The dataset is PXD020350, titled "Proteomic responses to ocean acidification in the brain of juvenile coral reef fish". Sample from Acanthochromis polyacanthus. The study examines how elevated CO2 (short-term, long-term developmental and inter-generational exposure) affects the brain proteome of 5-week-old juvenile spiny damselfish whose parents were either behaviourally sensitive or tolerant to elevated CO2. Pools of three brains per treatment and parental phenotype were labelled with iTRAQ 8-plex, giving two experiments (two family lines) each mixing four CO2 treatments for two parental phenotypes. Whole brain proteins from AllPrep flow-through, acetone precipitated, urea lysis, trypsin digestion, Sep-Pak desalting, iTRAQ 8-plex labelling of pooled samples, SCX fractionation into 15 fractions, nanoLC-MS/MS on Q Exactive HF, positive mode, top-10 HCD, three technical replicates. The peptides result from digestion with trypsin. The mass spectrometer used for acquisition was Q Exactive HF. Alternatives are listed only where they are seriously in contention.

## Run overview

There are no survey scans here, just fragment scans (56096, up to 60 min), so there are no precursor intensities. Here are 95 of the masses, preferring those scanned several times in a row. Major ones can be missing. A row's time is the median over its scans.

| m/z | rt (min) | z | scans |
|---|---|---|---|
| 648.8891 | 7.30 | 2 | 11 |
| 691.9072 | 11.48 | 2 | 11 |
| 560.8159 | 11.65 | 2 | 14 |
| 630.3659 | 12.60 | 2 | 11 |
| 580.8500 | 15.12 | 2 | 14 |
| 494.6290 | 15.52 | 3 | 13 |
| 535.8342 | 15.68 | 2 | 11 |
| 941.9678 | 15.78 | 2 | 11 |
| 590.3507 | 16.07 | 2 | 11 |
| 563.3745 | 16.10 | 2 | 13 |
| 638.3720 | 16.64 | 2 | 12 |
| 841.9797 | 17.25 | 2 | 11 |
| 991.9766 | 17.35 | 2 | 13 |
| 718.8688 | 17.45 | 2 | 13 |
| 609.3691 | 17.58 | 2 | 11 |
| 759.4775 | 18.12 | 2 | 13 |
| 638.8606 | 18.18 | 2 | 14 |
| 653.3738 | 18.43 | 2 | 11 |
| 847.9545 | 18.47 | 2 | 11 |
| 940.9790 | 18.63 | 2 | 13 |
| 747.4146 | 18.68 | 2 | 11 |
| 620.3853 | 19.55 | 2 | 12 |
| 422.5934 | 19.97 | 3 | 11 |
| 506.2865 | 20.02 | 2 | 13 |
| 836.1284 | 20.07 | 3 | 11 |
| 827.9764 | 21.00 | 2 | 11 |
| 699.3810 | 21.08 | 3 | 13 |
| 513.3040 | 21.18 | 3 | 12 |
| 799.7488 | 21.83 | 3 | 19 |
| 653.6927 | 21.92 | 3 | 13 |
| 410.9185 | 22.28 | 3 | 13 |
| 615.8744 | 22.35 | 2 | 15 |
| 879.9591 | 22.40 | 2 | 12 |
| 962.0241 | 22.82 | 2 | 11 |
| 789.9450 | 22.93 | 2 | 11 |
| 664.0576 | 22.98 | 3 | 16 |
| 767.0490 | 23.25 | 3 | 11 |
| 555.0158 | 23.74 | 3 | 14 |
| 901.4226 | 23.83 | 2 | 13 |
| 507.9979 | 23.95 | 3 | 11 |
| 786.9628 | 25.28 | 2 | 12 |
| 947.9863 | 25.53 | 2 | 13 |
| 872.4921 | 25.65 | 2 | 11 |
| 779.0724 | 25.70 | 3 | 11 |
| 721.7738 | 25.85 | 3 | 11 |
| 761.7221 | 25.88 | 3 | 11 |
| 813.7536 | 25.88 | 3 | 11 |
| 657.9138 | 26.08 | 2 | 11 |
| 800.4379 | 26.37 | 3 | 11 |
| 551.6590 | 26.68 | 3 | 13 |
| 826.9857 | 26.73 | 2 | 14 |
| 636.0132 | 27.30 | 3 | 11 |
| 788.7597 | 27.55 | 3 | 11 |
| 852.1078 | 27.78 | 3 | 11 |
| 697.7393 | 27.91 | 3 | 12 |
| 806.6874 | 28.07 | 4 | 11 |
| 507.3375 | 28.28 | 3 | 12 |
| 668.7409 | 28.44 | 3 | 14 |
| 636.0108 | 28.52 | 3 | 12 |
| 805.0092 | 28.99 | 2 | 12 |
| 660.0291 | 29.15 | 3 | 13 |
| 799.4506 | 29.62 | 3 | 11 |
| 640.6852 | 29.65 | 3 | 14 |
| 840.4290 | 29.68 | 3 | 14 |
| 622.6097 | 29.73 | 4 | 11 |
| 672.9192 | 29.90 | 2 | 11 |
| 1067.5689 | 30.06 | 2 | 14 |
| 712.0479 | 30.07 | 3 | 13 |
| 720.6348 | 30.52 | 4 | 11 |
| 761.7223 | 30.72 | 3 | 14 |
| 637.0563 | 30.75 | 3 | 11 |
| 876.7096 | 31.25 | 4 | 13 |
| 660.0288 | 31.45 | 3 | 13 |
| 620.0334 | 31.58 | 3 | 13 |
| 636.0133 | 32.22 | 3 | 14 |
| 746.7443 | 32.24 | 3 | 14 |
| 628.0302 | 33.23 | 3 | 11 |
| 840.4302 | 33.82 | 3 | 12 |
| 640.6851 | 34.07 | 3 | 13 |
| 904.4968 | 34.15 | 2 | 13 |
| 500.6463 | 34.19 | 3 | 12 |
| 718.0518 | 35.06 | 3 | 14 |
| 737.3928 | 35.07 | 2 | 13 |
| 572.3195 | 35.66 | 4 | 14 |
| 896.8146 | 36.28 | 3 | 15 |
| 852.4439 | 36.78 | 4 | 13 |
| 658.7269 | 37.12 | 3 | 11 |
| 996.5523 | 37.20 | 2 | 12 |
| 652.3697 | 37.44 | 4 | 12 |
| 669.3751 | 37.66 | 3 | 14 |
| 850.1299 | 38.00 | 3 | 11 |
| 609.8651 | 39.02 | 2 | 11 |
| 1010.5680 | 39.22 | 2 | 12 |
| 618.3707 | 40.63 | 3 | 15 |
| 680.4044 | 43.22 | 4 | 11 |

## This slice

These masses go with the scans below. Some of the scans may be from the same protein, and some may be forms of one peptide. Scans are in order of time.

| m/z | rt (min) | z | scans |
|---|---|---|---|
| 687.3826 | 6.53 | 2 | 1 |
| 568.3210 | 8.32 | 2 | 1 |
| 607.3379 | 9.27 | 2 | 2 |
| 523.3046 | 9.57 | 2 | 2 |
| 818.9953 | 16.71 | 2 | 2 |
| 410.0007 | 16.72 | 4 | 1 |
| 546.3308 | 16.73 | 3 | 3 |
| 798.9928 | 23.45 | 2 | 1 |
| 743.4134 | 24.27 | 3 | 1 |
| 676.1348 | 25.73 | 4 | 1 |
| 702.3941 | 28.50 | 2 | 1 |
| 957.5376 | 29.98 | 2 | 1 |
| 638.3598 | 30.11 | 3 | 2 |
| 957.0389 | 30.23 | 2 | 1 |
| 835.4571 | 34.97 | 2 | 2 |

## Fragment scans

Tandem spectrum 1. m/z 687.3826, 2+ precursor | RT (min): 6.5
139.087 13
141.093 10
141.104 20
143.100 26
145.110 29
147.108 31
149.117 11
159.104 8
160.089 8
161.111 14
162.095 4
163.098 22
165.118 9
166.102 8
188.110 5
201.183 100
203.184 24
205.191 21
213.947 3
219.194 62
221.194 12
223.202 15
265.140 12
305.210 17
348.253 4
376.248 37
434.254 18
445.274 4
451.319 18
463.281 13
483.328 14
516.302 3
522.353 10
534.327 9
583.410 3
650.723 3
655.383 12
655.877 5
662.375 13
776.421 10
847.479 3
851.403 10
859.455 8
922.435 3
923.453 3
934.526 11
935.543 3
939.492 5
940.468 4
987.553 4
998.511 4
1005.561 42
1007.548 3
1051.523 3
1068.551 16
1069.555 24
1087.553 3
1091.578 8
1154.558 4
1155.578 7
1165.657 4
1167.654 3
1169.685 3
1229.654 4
Identified fragments: 451.319 y1 +K(+304.21), 998.511 y6, 376.248 b1 +(+304.21)-A, 463.281 b2 +S, 534.327 b3 +A, 662.375 b4 +Q, 776.421 b5 +N, 923.453 b6 +M(+15.99), 934.526 y6-64, 445.274 b2-18, 516.302 b3-18, 859.455 b6-64, 348.253 a1, 655.383 precursor-64^2+, 305.210 tag ion
Suggested sequence: (+304.21)-ASAQNM(+15.99)K(+304.21)
Conf.: probable, 90%

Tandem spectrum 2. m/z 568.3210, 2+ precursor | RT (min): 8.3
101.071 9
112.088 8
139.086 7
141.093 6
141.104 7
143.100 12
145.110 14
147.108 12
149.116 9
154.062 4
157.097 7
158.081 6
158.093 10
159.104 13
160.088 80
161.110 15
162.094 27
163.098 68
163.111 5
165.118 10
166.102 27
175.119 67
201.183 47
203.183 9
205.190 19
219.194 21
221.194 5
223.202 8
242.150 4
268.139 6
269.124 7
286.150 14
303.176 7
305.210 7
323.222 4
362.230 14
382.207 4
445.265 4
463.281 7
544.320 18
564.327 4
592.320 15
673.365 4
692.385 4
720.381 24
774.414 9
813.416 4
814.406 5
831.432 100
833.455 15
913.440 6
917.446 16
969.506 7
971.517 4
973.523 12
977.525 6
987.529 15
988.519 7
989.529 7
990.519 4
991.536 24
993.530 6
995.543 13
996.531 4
Identified fragments: 175.119 y1 +R, 303.176 y2 +Q, 544.320 y4 +QL, 673.365 y5 +E, 774.414 y6 +T, 362.230 b1 +(+304.21)-G, 463.281 b2 +T, 592.320 b3 +E, 720.381 b4 +Q, 833.455 b5 +L, 158.093 y1-17, 286.150 y2-17, 445.265 b2-18, 564.327 a3, 692.385 a4, 101.071 immonium Q, 112.088 immonium R-17, 305.210 tag ion
Suggested sequence: (+304.21)-GTEQLQR
Conf.: secure, 99%

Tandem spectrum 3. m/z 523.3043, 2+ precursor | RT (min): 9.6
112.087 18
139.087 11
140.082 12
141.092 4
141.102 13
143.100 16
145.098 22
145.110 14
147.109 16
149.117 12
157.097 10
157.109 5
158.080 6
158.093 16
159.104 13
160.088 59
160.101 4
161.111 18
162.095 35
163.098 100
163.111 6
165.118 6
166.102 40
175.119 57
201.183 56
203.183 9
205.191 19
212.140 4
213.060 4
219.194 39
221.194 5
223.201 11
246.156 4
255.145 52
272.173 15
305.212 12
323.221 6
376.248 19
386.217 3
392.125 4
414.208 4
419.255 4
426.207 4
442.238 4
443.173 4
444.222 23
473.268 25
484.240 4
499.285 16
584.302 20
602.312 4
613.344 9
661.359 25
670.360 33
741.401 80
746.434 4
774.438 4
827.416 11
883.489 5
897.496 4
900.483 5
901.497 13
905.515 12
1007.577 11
Identified fragments: 175.119 y1 +R, 272.173 y2 +P, 613.344 y7, 670.360 y8 +G, 376.248 b1 +(+304.21)-A, 661.359 b6, 774.438 b7 +L, 157.109 y1-18, 158.093 y1-17, 255.145 y2-17, 112.087 immonium R-17, 305.212 tag ion
Suggested sequence: (+304.21)-AGGGGGLPR
Conf.: favoured, 70%

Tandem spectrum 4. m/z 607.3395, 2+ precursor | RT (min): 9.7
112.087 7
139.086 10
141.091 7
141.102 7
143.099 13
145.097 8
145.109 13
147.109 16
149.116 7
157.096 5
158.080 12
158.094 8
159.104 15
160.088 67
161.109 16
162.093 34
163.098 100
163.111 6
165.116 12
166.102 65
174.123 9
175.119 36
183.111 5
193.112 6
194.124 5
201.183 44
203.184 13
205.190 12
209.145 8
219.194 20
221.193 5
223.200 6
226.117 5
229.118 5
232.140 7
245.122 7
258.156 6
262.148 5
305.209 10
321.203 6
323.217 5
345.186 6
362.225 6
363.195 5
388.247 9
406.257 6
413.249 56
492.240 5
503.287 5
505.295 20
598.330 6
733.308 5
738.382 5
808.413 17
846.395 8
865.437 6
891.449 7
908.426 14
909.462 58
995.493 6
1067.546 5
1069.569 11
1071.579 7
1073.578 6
Identified fragments: 175.119 y1 +R, 262.148 y2 +S, 363.195 y3 +T, 808.413 y8, 406.257 b1 +(+304.21)-T, 738.382 b5, 158.094 y1-17, 245.122 y2-17, 345.186 y3-18, 598.330 precursor-18^2+, 112.087 immonium R-17, 305.209 tag ion
Suggested sequence: (+304.21)-TGSTSLTSR
Conf.: probable, 90%

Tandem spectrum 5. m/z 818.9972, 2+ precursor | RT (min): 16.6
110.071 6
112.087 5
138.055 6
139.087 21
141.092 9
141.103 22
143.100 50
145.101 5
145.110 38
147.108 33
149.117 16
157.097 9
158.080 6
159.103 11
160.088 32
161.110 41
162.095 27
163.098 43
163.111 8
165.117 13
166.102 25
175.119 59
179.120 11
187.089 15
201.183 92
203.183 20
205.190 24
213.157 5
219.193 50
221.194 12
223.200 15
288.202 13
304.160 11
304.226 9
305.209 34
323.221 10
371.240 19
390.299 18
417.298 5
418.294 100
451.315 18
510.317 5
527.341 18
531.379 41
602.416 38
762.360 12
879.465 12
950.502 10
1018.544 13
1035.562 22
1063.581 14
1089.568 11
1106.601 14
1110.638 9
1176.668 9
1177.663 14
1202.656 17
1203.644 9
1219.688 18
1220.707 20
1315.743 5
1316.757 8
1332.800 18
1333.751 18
Identified fragments: 175.119 y1 +R, 371.240 y3 +PV, 527.341 y4 +R, 1035.562 y9, 1106.601 y10 +A, 1219.688 y11 +I, 418.294 b1 +(+304.21)-I, 531.379 b2 +I, 602.416 b3 +A, 1110.638 b8, 510.317 y4-17, 1018.544 y9-17, 1089.568 y10-17, 1202.656 y11-17, 390.299 a1, 112.087 immonium R-17, 305.209 tag ion
Suggested sequence: (+304.21)-IIAPANPERPVR
Conf.: probable, 90%

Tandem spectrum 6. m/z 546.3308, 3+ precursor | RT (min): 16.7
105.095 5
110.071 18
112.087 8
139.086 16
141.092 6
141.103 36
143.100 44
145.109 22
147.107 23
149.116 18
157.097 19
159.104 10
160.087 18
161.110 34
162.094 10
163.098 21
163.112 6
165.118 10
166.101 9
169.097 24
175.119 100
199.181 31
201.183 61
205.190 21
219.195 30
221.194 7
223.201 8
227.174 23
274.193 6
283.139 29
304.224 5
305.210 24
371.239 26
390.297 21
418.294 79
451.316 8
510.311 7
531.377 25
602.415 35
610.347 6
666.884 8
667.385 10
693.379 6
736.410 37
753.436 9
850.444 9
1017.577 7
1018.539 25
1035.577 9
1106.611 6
Same neutral mass as scan 5, in a different charge state and at about the same time. Shared peaks include scan 5's b1, b2, b3, y1, y3, y9 and y10.
Identified fragments: 175.119 y1 +R, 274.193 y2 +V, 371.239 y3 +P, 753.436 y6 +PER, 1035.577 y9 +PAN, 1106.611 y10 +A, 610.347 y11^2+ +I, 418.294 b1 +(+304.21)-I, 531.377 b2 +I, 602.415 b3 +A, 510.311 y4-17, 736.410 y6-17, 850.444 y7-17, 1017.577 y9-18, 1018.539 y9-17, 390.297 a1, 283.139 int PAN, 112.087 immonium R-17, 305.210 tag ion
Suggested sequence: (+304.21)-IIAPANPERPVR
Conf.: secure, 99%

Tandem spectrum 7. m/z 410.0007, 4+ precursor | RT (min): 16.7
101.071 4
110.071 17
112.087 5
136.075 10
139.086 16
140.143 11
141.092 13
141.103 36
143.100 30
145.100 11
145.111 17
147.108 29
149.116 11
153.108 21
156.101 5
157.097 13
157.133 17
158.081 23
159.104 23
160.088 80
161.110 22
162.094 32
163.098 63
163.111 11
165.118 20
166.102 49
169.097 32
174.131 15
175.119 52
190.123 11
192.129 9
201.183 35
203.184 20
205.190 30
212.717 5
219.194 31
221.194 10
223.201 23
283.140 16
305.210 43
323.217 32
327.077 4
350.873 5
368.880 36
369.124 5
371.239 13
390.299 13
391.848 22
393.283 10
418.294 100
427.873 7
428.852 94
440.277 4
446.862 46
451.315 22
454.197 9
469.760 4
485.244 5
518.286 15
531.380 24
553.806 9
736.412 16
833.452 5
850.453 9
Same neutral mass as scan 6, at another charge and at about the same time. The peaks in common include that scan's b1, b2, y1 and y3.
Identified fragments: 175.119 y1 +R, 371.239 y3 +PV, 469.760 y8^2+, 518.286 y9^2+ +P, 553.806 y10^2+ +A, 418.294 b1 +(+304.21)-I, 531.380 b2 +I, 736.412 y6-17, 850.453 y7-17, 390.299 a1, 112.087 immonium R-17, 305.210 tag ion
Suggested sequence: (+304.21)-IIAPANPERPVR
Conf.: secure, 99%

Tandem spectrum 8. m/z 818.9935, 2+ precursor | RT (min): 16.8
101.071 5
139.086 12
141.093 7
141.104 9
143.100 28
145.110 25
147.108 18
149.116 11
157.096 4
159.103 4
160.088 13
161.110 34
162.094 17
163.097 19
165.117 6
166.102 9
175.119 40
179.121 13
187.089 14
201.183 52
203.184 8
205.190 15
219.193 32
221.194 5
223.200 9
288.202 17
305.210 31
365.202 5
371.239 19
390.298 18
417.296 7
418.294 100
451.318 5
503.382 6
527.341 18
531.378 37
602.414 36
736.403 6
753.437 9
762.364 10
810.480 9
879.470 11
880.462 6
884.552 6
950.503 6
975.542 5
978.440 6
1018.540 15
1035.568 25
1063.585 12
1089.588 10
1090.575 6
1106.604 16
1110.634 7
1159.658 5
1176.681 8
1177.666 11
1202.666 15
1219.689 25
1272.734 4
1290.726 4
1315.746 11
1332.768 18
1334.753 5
The same neutral mass as scan 7, at another charge and at about the same time. Shared peaks include scan 7's b1, b2, y1 and y3.
Identified fragments: 175.119 y1 +R, 371.239 y3 +PV, 527.341 y4 +R, 753.437 y6 +PE, 1035.568 y9 +PAN, 1106.604 y10 +A, 1219.689 y11 +I, 418.294 b1 +(+304.21)-I, 531.378 b2 +I, 602.414 b3 +A, 884.552 b6 +PAN, 1110.634 b8 +PE, 736.403 y6-17, 1018.540 y9-17, 1089.588 y10-17, 1202.666 y11-17, 390.298 a1, 503.382 a2, 810.480 precursor-17^2+, 305.210 tag ion
Suggested sequence: (+304.21)-IIAPANPERPVR
Conf.: secure, 99%

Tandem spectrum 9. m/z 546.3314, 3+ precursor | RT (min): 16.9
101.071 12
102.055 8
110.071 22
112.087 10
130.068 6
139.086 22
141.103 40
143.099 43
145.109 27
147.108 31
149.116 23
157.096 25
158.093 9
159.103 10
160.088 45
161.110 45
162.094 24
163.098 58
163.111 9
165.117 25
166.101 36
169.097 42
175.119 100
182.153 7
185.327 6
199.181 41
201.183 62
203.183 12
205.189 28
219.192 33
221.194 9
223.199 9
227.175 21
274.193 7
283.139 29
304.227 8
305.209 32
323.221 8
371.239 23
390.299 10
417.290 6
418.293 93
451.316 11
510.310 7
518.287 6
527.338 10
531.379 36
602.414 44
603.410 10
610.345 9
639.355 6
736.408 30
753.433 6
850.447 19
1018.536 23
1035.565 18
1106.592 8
The same neutral mass as scan 8, in a different charge state and at about the same time. The peaks in common include scan 8's b2, b3, y1, y3, y4, y6, y9 and y10.
Identified fragments: 175.119 y1 +R, 371.239 y3 +PV, 527.338 y4 +R, 753.433 y6 +PE, 1035.565 y9 +PAN, 518.287 y9^2+, 1106.592 y10 +A, 610.345 y11^2+ +I, 418.293 b1 +(+304.21)-I, 531.379 b2 +I, 602.414 b3 +A, 158.093 y1-17, 510.310 y4-17, 639.355 y5-17, 736.408 y6-17, 850.447 y7-17, 1018.536 y9-17, 390.299 a1, 283.139 int PAN, 102.055 immonium E, 112.087 immonium R-17, 305.209 tag ion
Suggested sequence: (+304.21)-IIAPANPERPVR
Conf.: secure, 99%

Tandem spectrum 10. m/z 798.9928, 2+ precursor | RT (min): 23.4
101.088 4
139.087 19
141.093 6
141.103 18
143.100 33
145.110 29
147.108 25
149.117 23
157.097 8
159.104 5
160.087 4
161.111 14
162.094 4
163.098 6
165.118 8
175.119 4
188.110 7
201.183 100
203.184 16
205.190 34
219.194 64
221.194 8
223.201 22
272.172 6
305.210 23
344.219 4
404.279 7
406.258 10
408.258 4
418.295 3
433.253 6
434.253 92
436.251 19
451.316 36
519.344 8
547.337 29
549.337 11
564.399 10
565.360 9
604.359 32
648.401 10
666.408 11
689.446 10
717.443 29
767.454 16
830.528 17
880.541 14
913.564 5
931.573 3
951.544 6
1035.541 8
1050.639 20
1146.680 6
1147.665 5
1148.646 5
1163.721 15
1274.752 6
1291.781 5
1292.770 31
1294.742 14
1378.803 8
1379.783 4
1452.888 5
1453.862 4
Identified fragments: 451.316 y1 +K(+304.21), 565.360 y2 +N, 666.408 y3 +T, 767.454 y4 +T, 880.541 y5 +L, 1050.639 y7 +GI, 1163.721 y8 +I, 434.253 b1 +(+304.21)-E, 547.337 b2 +I, 604.359 b3 +G, 717.443 b4 +I, 830.528 b5 +L, 931.573 b6 +T, 648.401 y3-18, 913.564 b6-18, 406.258 a1, 519.344 a2, 689.446 a4, 305.210 tag ion
Suggested sequence: (+304.21)-EIGILTTNK(+304.21)
Conf.: secure, 99%

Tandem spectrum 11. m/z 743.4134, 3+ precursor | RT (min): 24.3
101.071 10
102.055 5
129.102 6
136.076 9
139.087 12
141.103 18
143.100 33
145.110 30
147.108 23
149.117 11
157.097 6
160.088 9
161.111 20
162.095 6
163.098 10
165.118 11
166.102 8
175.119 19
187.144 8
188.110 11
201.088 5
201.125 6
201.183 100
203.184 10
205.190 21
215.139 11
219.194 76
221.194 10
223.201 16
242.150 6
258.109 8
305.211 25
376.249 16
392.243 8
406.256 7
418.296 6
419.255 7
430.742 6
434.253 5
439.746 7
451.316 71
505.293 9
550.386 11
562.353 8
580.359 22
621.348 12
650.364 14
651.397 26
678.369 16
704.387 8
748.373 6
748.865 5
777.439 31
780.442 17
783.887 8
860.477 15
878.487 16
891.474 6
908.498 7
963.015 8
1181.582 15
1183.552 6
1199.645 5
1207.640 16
Identified fragments: 451.316 y1 +K(+304.21), 580.359 y2 +E, 651.397 y3 +A, 780.442 y4 +E, 908.498 y5 +Q, 392.243 b1 +(+304.21)-S, 621.348 b3 +TQ, 678.369 b4 +G, 777.439 b5 +V, 878.487 b6 +T, 1207.640 b9 +LTD, 562.353 y2-18, 891.474 y5-17, 860.477 b6-18, 101.071 immonium Q, 102.055 immonium E, 305.211 tag ion
Suggested sequence: (+304.21)-STQGVTLTDLQEAEK(+304.21)
Conf.: secure, 99%

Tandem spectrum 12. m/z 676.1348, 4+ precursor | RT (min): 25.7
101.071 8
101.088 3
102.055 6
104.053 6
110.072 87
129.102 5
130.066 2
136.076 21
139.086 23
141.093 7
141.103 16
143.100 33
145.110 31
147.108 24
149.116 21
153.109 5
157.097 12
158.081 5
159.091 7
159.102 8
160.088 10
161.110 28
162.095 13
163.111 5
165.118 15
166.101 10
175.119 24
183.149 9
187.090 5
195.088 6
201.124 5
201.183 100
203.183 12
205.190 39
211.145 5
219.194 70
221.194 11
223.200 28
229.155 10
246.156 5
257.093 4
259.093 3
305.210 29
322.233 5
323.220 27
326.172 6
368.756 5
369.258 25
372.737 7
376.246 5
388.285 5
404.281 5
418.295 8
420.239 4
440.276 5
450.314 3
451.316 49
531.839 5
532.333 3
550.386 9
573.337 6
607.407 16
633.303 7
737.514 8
Identified fragments: 451.316 y1 +K(+304.21), 550.386 y2 +V, 607.407 y3 +G, 372.737 y4^2+ +H, 737.514 b1 +(+304.21)-K(+304.21), 369.258 b1^2+, 531.839 b4^2+ +PID, 326.172 int PID, 104.053 immonium M, 110.072 immonium H, 136.076 immonium Y, 305.210 tag ion
Suggested sequence: (+304.21)-K(+304.21)PIDYSLLDDMGHGVK(+304.21) isolated at M+1
Conf.: favoured, 75%

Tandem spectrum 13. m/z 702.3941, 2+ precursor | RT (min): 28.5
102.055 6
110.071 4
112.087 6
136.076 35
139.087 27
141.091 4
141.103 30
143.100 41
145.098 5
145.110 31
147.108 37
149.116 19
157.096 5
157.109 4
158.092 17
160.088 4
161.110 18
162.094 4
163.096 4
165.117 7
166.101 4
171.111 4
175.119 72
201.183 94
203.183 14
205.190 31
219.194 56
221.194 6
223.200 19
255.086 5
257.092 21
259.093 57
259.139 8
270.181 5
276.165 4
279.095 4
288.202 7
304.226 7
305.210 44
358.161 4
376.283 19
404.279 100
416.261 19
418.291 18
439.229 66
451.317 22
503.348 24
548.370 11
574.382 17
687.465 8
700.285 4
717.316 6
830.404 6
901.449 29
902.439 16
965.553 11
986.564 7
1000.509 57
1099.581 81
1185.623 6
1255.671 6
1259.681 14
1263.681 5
Identified fragments: 175.119 y1 +R, 276.165 y2 +T, 439.229 y3 +Y, 717.316 y5 +YD, 830.404 y6 +I, 901.449 y7 +A, 1000.509 y8 +V, 404.279 b1 +(+304.21)-V, 503.348 b2 +V, 574.382 b3 +A, 687.465 b4 +I, 965.553 b6 +YD, 157.109 y1-18, 158.092 y1-17, 259.139 y2-17, 700.285 y5-17, 376.283 a1, 112.087 immonium R-17, 136.076 immonium Y, 305.210 tag ion
Suggested sequence: (+304.21)-VVAIYDYTR
Conf.: secure, 99%

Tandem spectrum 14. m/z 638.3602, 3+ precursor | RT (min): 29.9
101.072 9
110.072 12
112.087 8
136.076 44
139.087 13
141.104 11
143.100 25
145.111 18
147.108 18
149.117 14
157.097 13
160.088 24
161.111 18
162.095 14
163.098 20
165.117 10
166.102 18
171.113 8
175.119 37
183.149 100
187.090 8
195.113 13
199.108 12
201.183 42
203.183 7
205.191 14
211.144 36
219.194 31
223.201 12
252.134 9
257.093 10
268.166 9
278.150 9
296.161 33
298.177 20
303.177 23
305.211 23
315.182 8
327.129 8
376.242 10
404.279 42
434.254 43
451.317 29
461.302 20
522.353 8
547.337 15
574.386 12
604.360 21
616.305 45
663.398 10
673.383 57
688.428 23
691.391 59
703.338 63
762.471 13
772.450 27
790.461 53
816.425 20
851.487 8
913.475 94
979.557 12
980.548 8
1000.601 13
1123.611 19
Identified fragments: 175.119 y1 +R, 303.177 y2 +Q, 616.305 y5 +PSE, 703.338 y6 +S, 816.425 y7 +L, 913.475 y8 +P, 1123.611 y10 +PL, 434.254 b1 +(+304.21)-E, 547.337 b2 +L, 604.360 b3 +G, 691.391 b4 +S, 790.461 b5 +V, 1000.601 b7 +PL, 673.383 b4-18, 772.450 b5-18, 663.398 a4, 762.471 a5, 298.177 int PLS, 101.072 immonium Q, 112.087 immonium R-17, 305.211 tag ion
Suggested sequence: (+304.21)-ELGSVPLPLSPSEQR
Conf.: secure, 99%

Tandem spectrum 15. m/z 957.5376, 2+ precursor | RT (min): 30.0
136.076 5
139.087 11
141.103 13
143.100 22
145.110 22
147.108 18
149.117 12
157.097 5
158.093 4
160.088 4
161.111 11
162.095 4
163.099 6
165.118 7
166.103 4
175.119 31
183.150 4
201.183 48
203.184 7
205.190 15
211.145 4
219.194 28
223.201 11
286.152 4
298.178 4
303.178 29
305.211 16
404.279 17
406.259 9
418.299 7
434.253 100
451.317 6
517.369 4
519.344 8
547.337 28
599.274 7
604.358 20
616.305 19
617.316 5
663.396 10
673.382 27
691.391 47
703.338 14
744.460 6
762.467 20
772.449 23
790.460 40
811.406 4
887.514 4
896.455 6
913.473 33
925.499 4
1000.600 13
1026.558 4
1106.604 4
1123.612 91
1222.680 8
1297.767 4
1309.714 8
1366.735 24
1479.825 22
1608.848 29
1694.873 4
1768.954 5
Identified fragments: 175.119 y1 +R, 303.178 y2 +Q, 616.305 y5 +PSE, 703.338 y6 +S, 913.473 y8 +PL, 1026.558 y9 +L, 1123.612 y10 +P, 1222.680 y11 +V, 1309.714 y12 +S, 1366.735 y13 +G, 1479.825 y14 +L, 434.253 b1 +(+304.21)-E, 547.337 b2 +L, 604.358 b3 +G, 691.391 b4 +S, 790.460 b5 +V, 887.514 b6 +P, 1000.600 b7 +L, 1297.767 b10 +PLS, 158.093 y1-17, 286.152 y2-17, 599.274 y5-17, 896.455 y8-17, 673.382 b4-18, 772.449 b5-18, 406.259 a1, 519.344 a2, 663.396 a4, 762.467 a5, 183.150 int PL-28, 211.145 int PL, 298.178 int PLS, 305.211 tag ion
Suggested sequence: (+304.21)-ELGSVPLPLSPSEQR isolated at M+1
Conf.: secure, 99%

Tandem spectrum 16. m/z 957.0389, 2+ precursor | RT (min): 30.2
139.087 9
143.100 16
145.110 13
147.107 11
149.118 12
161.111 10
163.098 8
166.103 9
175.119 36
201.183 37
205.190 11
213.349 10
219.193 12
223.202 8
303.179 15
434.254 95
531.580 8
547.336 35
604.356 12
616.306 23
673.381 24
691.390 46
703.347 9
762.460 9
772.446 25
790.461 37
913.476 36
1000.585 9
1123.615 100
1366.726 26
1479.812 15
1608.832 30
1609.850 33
The same neutral mass as scan 14, in a different charge state and at about the same time. Shared peaks include scan 14's b5, b7, y1, y2, y5, y6, y8 and y10.
Identified fragments: 175.119 y1 +R, 303.179 y2 +Q, 616.306 y5 +PSE, 703.347 y6 +S, 913.476 y8 +PL, 1123.615 y10 +PL, 1366.726 y13 +GSV, 1479.812 y14 +L, 434.254 b1 +(+304.21)-E, 547.336 b2 +L, 604.356 b3 +G, 691.390 b4 +S, 790.461 b5 +V, 1000.585 b7 +PL, 673.381 b4-18, 772.446 b5-18, 762.460 a5
Suggested sequence: (+304.21)-ELGSVPLPLSPSEQR
Conf.: secure, 99%

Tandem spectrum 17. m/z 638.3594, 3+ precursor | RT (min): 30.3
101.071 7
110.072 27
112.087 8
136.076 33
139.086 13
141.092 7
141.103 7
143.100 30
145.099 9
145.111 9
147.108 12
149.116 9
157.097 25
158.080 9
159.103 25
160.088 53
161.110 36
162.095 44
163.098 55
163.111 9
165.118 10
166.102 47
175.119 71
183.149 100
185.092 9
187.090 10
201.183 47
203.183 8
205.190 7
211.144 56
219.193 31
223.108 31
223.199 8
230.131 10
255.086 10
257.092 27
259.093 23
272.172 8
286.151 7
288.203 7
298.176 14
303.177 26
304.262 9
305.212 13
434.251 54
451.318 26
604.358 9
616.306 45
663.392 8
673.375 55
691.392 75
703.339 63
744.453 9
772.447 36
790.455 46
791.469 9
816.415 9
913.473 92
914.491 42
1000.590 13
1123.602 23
Same precursor as scan 14 and at about the same time. Recurring here: scan 14's b7, y1, y2, y5, y6, y7, y8 and y10.
Identified fragments: 175.119 y1 +R, 303.177 y2 +Q, 616.306 y5 +PSE, 703.339 y6 +S, 816.415 y7 +L, 913.473 y8 +P, 1123.602 y10 +PL, 434.251 b1 +(+304.21)-E, 604.358 b3 +LG, 691.392 b4 +S, 790.455 b5 +V, 1000.590 b7 +PL, 286.151 y2-17, 673.375 b4-18, 772.447 b5-18, 663.392 a4, 298.176 int PLS, 101.071 immonium Q, 112.087 immonium R-17, 305.212 tag ion
Suggested sequence: (+304.21)-ELGSVPLPLSPSEQR
Conf.: secure, 99%

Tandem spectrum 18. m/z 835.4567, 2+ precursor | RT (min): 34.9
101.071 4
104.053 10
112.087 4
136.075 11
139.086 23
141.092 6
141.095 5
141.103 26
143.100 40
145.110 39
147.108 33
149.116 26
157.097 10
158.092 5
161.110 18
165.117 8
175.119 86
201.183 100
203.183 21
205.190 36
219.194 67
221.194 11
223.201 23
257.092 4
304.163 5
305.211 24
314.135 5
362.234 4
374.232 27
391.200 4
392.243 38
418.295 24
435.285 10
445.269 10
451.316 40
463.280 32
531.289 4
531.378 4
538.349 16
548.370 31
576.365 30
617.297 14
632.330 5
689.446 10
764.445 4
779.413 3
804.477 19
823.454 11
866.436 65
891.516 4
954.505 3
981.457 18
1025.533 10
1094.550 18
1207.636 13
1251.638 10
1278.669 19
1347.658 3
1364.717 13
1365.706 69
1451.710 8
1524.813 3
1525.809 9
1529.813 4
Identified fragments: 175.119 y1 +R, 304.163 y2 +E, 531.289 y4 +NL, 632.330 y5 +T, 779.413 y6 +F, 866.436 y7 +S, 981.457 y8 +D, 1094.550 y9 +L, 1207.636 y10 +L, 1278.669 y11 +A, 392.243 b1 +(+304.21)-S, 463.280 b2 +A, 576.365 b3 +L, 689.446 b4 +L, 804.477 b5 +D, 891.516 b6 +S, 158.092 y1-17, 445.269 b2-18, 435.285 a2, 548.370 a3, 112.087 immonium R-17, 305.211 tag ion
Suggested sequence: (+304.21)-SALLDSFTNLER
Conf.: secure, 99%

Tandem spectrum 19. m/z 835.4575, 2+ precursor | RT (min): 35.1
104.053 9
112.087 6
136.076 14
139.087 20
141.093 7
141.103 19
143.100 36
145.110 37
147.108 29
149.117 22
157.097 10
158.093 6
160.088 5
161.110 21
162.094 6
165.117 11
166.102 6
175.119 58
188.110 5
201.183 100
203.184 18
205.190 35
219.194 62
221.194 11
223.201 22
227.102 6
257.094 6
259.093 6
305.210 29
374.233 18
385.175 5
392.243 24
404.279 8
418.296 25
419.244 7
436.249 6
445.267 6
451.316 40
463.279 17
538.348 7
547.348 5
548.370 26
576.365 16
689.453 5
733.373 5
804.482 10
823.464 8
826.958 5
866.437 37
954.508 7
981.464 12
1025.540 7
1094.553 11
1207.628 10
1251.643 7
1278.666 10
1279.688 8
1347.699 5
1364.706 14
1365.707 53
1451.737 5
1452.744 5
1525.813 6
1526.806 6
Same precursor as scan 18 and at about the same time. Shared peaks include scan 18's b4, b5, y1, y7, y8, y9, y10 and y11.
Identified fragments: 175.119 y1 +R, 866.437 y7, 981.464 y8 +D, 1094.553 y9 +L, 1207.628 y10 +L, 1278.666 y11 +A, 392.243 b1 +(+304.21)-S, 463.279 b2 +A, 576.365 b3 +L, 689.453 b4 +L, 804.482 b5 +D, 158.093 y1-17, 445.267 b2-18, 548.370 a3, 826.958 precursor-17^2+, 112.087 immonium R-17, 305.210 tag ion
Suggested sequence: (+304.21)-SALLDSFTNLER
Conf.: secure, 99%

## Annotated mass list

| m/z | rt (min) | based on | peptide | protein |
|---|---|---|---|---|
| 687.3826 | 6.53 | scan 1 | (+304.21)-ASAQNM(+15.99)K(+304.21) | Abl-interactor 2b (A0A3Q1H060) |
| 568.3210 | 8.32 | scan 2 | (+304.21)-GTEQLQR | Syntaxin 12 (A0A3Q1EV24) |
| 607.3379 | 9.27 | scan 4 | (+304.21)-TGSTSLTSR | Protein phosphatase 1 regulatory subunit (A0A3Q1H5T6) |
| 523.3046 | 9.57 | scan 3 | (+304.21)-AGGGGGLPR (uncertain) | Abl-interactor 2b (A0A3Q1H060), if the peptide is right |
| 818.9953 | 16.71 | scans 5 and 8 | (+304.21)-IIAPANPERPVR | Abl-interactor 2b (A0A3Q1H060) |
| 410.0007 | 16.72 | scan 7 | (+304.21)-IIAPANPERPVR | Abl-interactor 2b (A0A3Q1H060) |
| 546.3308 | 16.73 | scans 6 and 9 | (+304.21)-IIAPANPERPVR | Abl-interactor 2b (A0A3Q1H060) |
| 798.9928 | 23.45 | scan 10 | (+304.21)-EIGILTTNK(+304.21) | Abl-interactor 2b (A0A3Q1H060) |
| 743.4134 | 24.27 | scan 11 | (+304.21)-STQGVTLTDLQEAEK(+304.21) | Protein phosphatase 1 regulatory subunit (A0A3Q1H5T6) |
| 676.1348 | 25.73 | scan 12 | (+304.21)-K(+304.21)PIDYSLLDDMGHGVK(+304.21) isolated at M+1 (uncertain) | Abl-interactor 2b (A0A3Q1H060), if the peptide is right |
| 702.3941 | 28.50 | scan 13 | (+304.21)-VVAIYDYTR | Abl-interactor 2b (A0A3Q1H060) |
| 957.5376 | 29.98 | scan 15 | (+304.21)-ELGSVPLPLSPSEQR isolated at M+1 | Syntaxin 12 (A0A3Q1EV24) |
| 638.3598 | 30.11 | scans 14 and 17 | (+304.21)-ELGSVPLPLSPSEQR | Syntaxin 12 (A0A3Q1EV24) |
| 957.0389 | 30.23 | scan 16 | (+304.21)-ELGSVPLPLSPSEQR | Syntaxin 12 (A0A3Q1EV24) |
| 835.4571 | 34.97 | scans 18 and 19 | (+304.21)-SALLDSFTNLER | Abl-interactor 2b (A0A3Q1H060) |

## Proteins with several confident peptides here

- Scans 1, 5, 6, 7, 8, 9, 10, 13, 18 and 19: 5 peptides of Abl-interactor 2b (A0A3Q1H060). These scans cover residues 17-28, 108-116, 124-135, 155-161 and 428-436 of its 485 residues. Scans 3 and 12 may belong here too.
- Scans 2, 14, 15, 16 and 17: 2 peptides of Syntaxin 12 (A0A3Q1EV24). These scans cover residues 76-90 and 218-224 of its 321 residues.
- Scans 4 and 11: 2 peptides of Protein phosphatase 1 regulatory subunit (A0A3Q1H5T6). These scans cover residues 655-663 and 750-764 of its 1091 residues.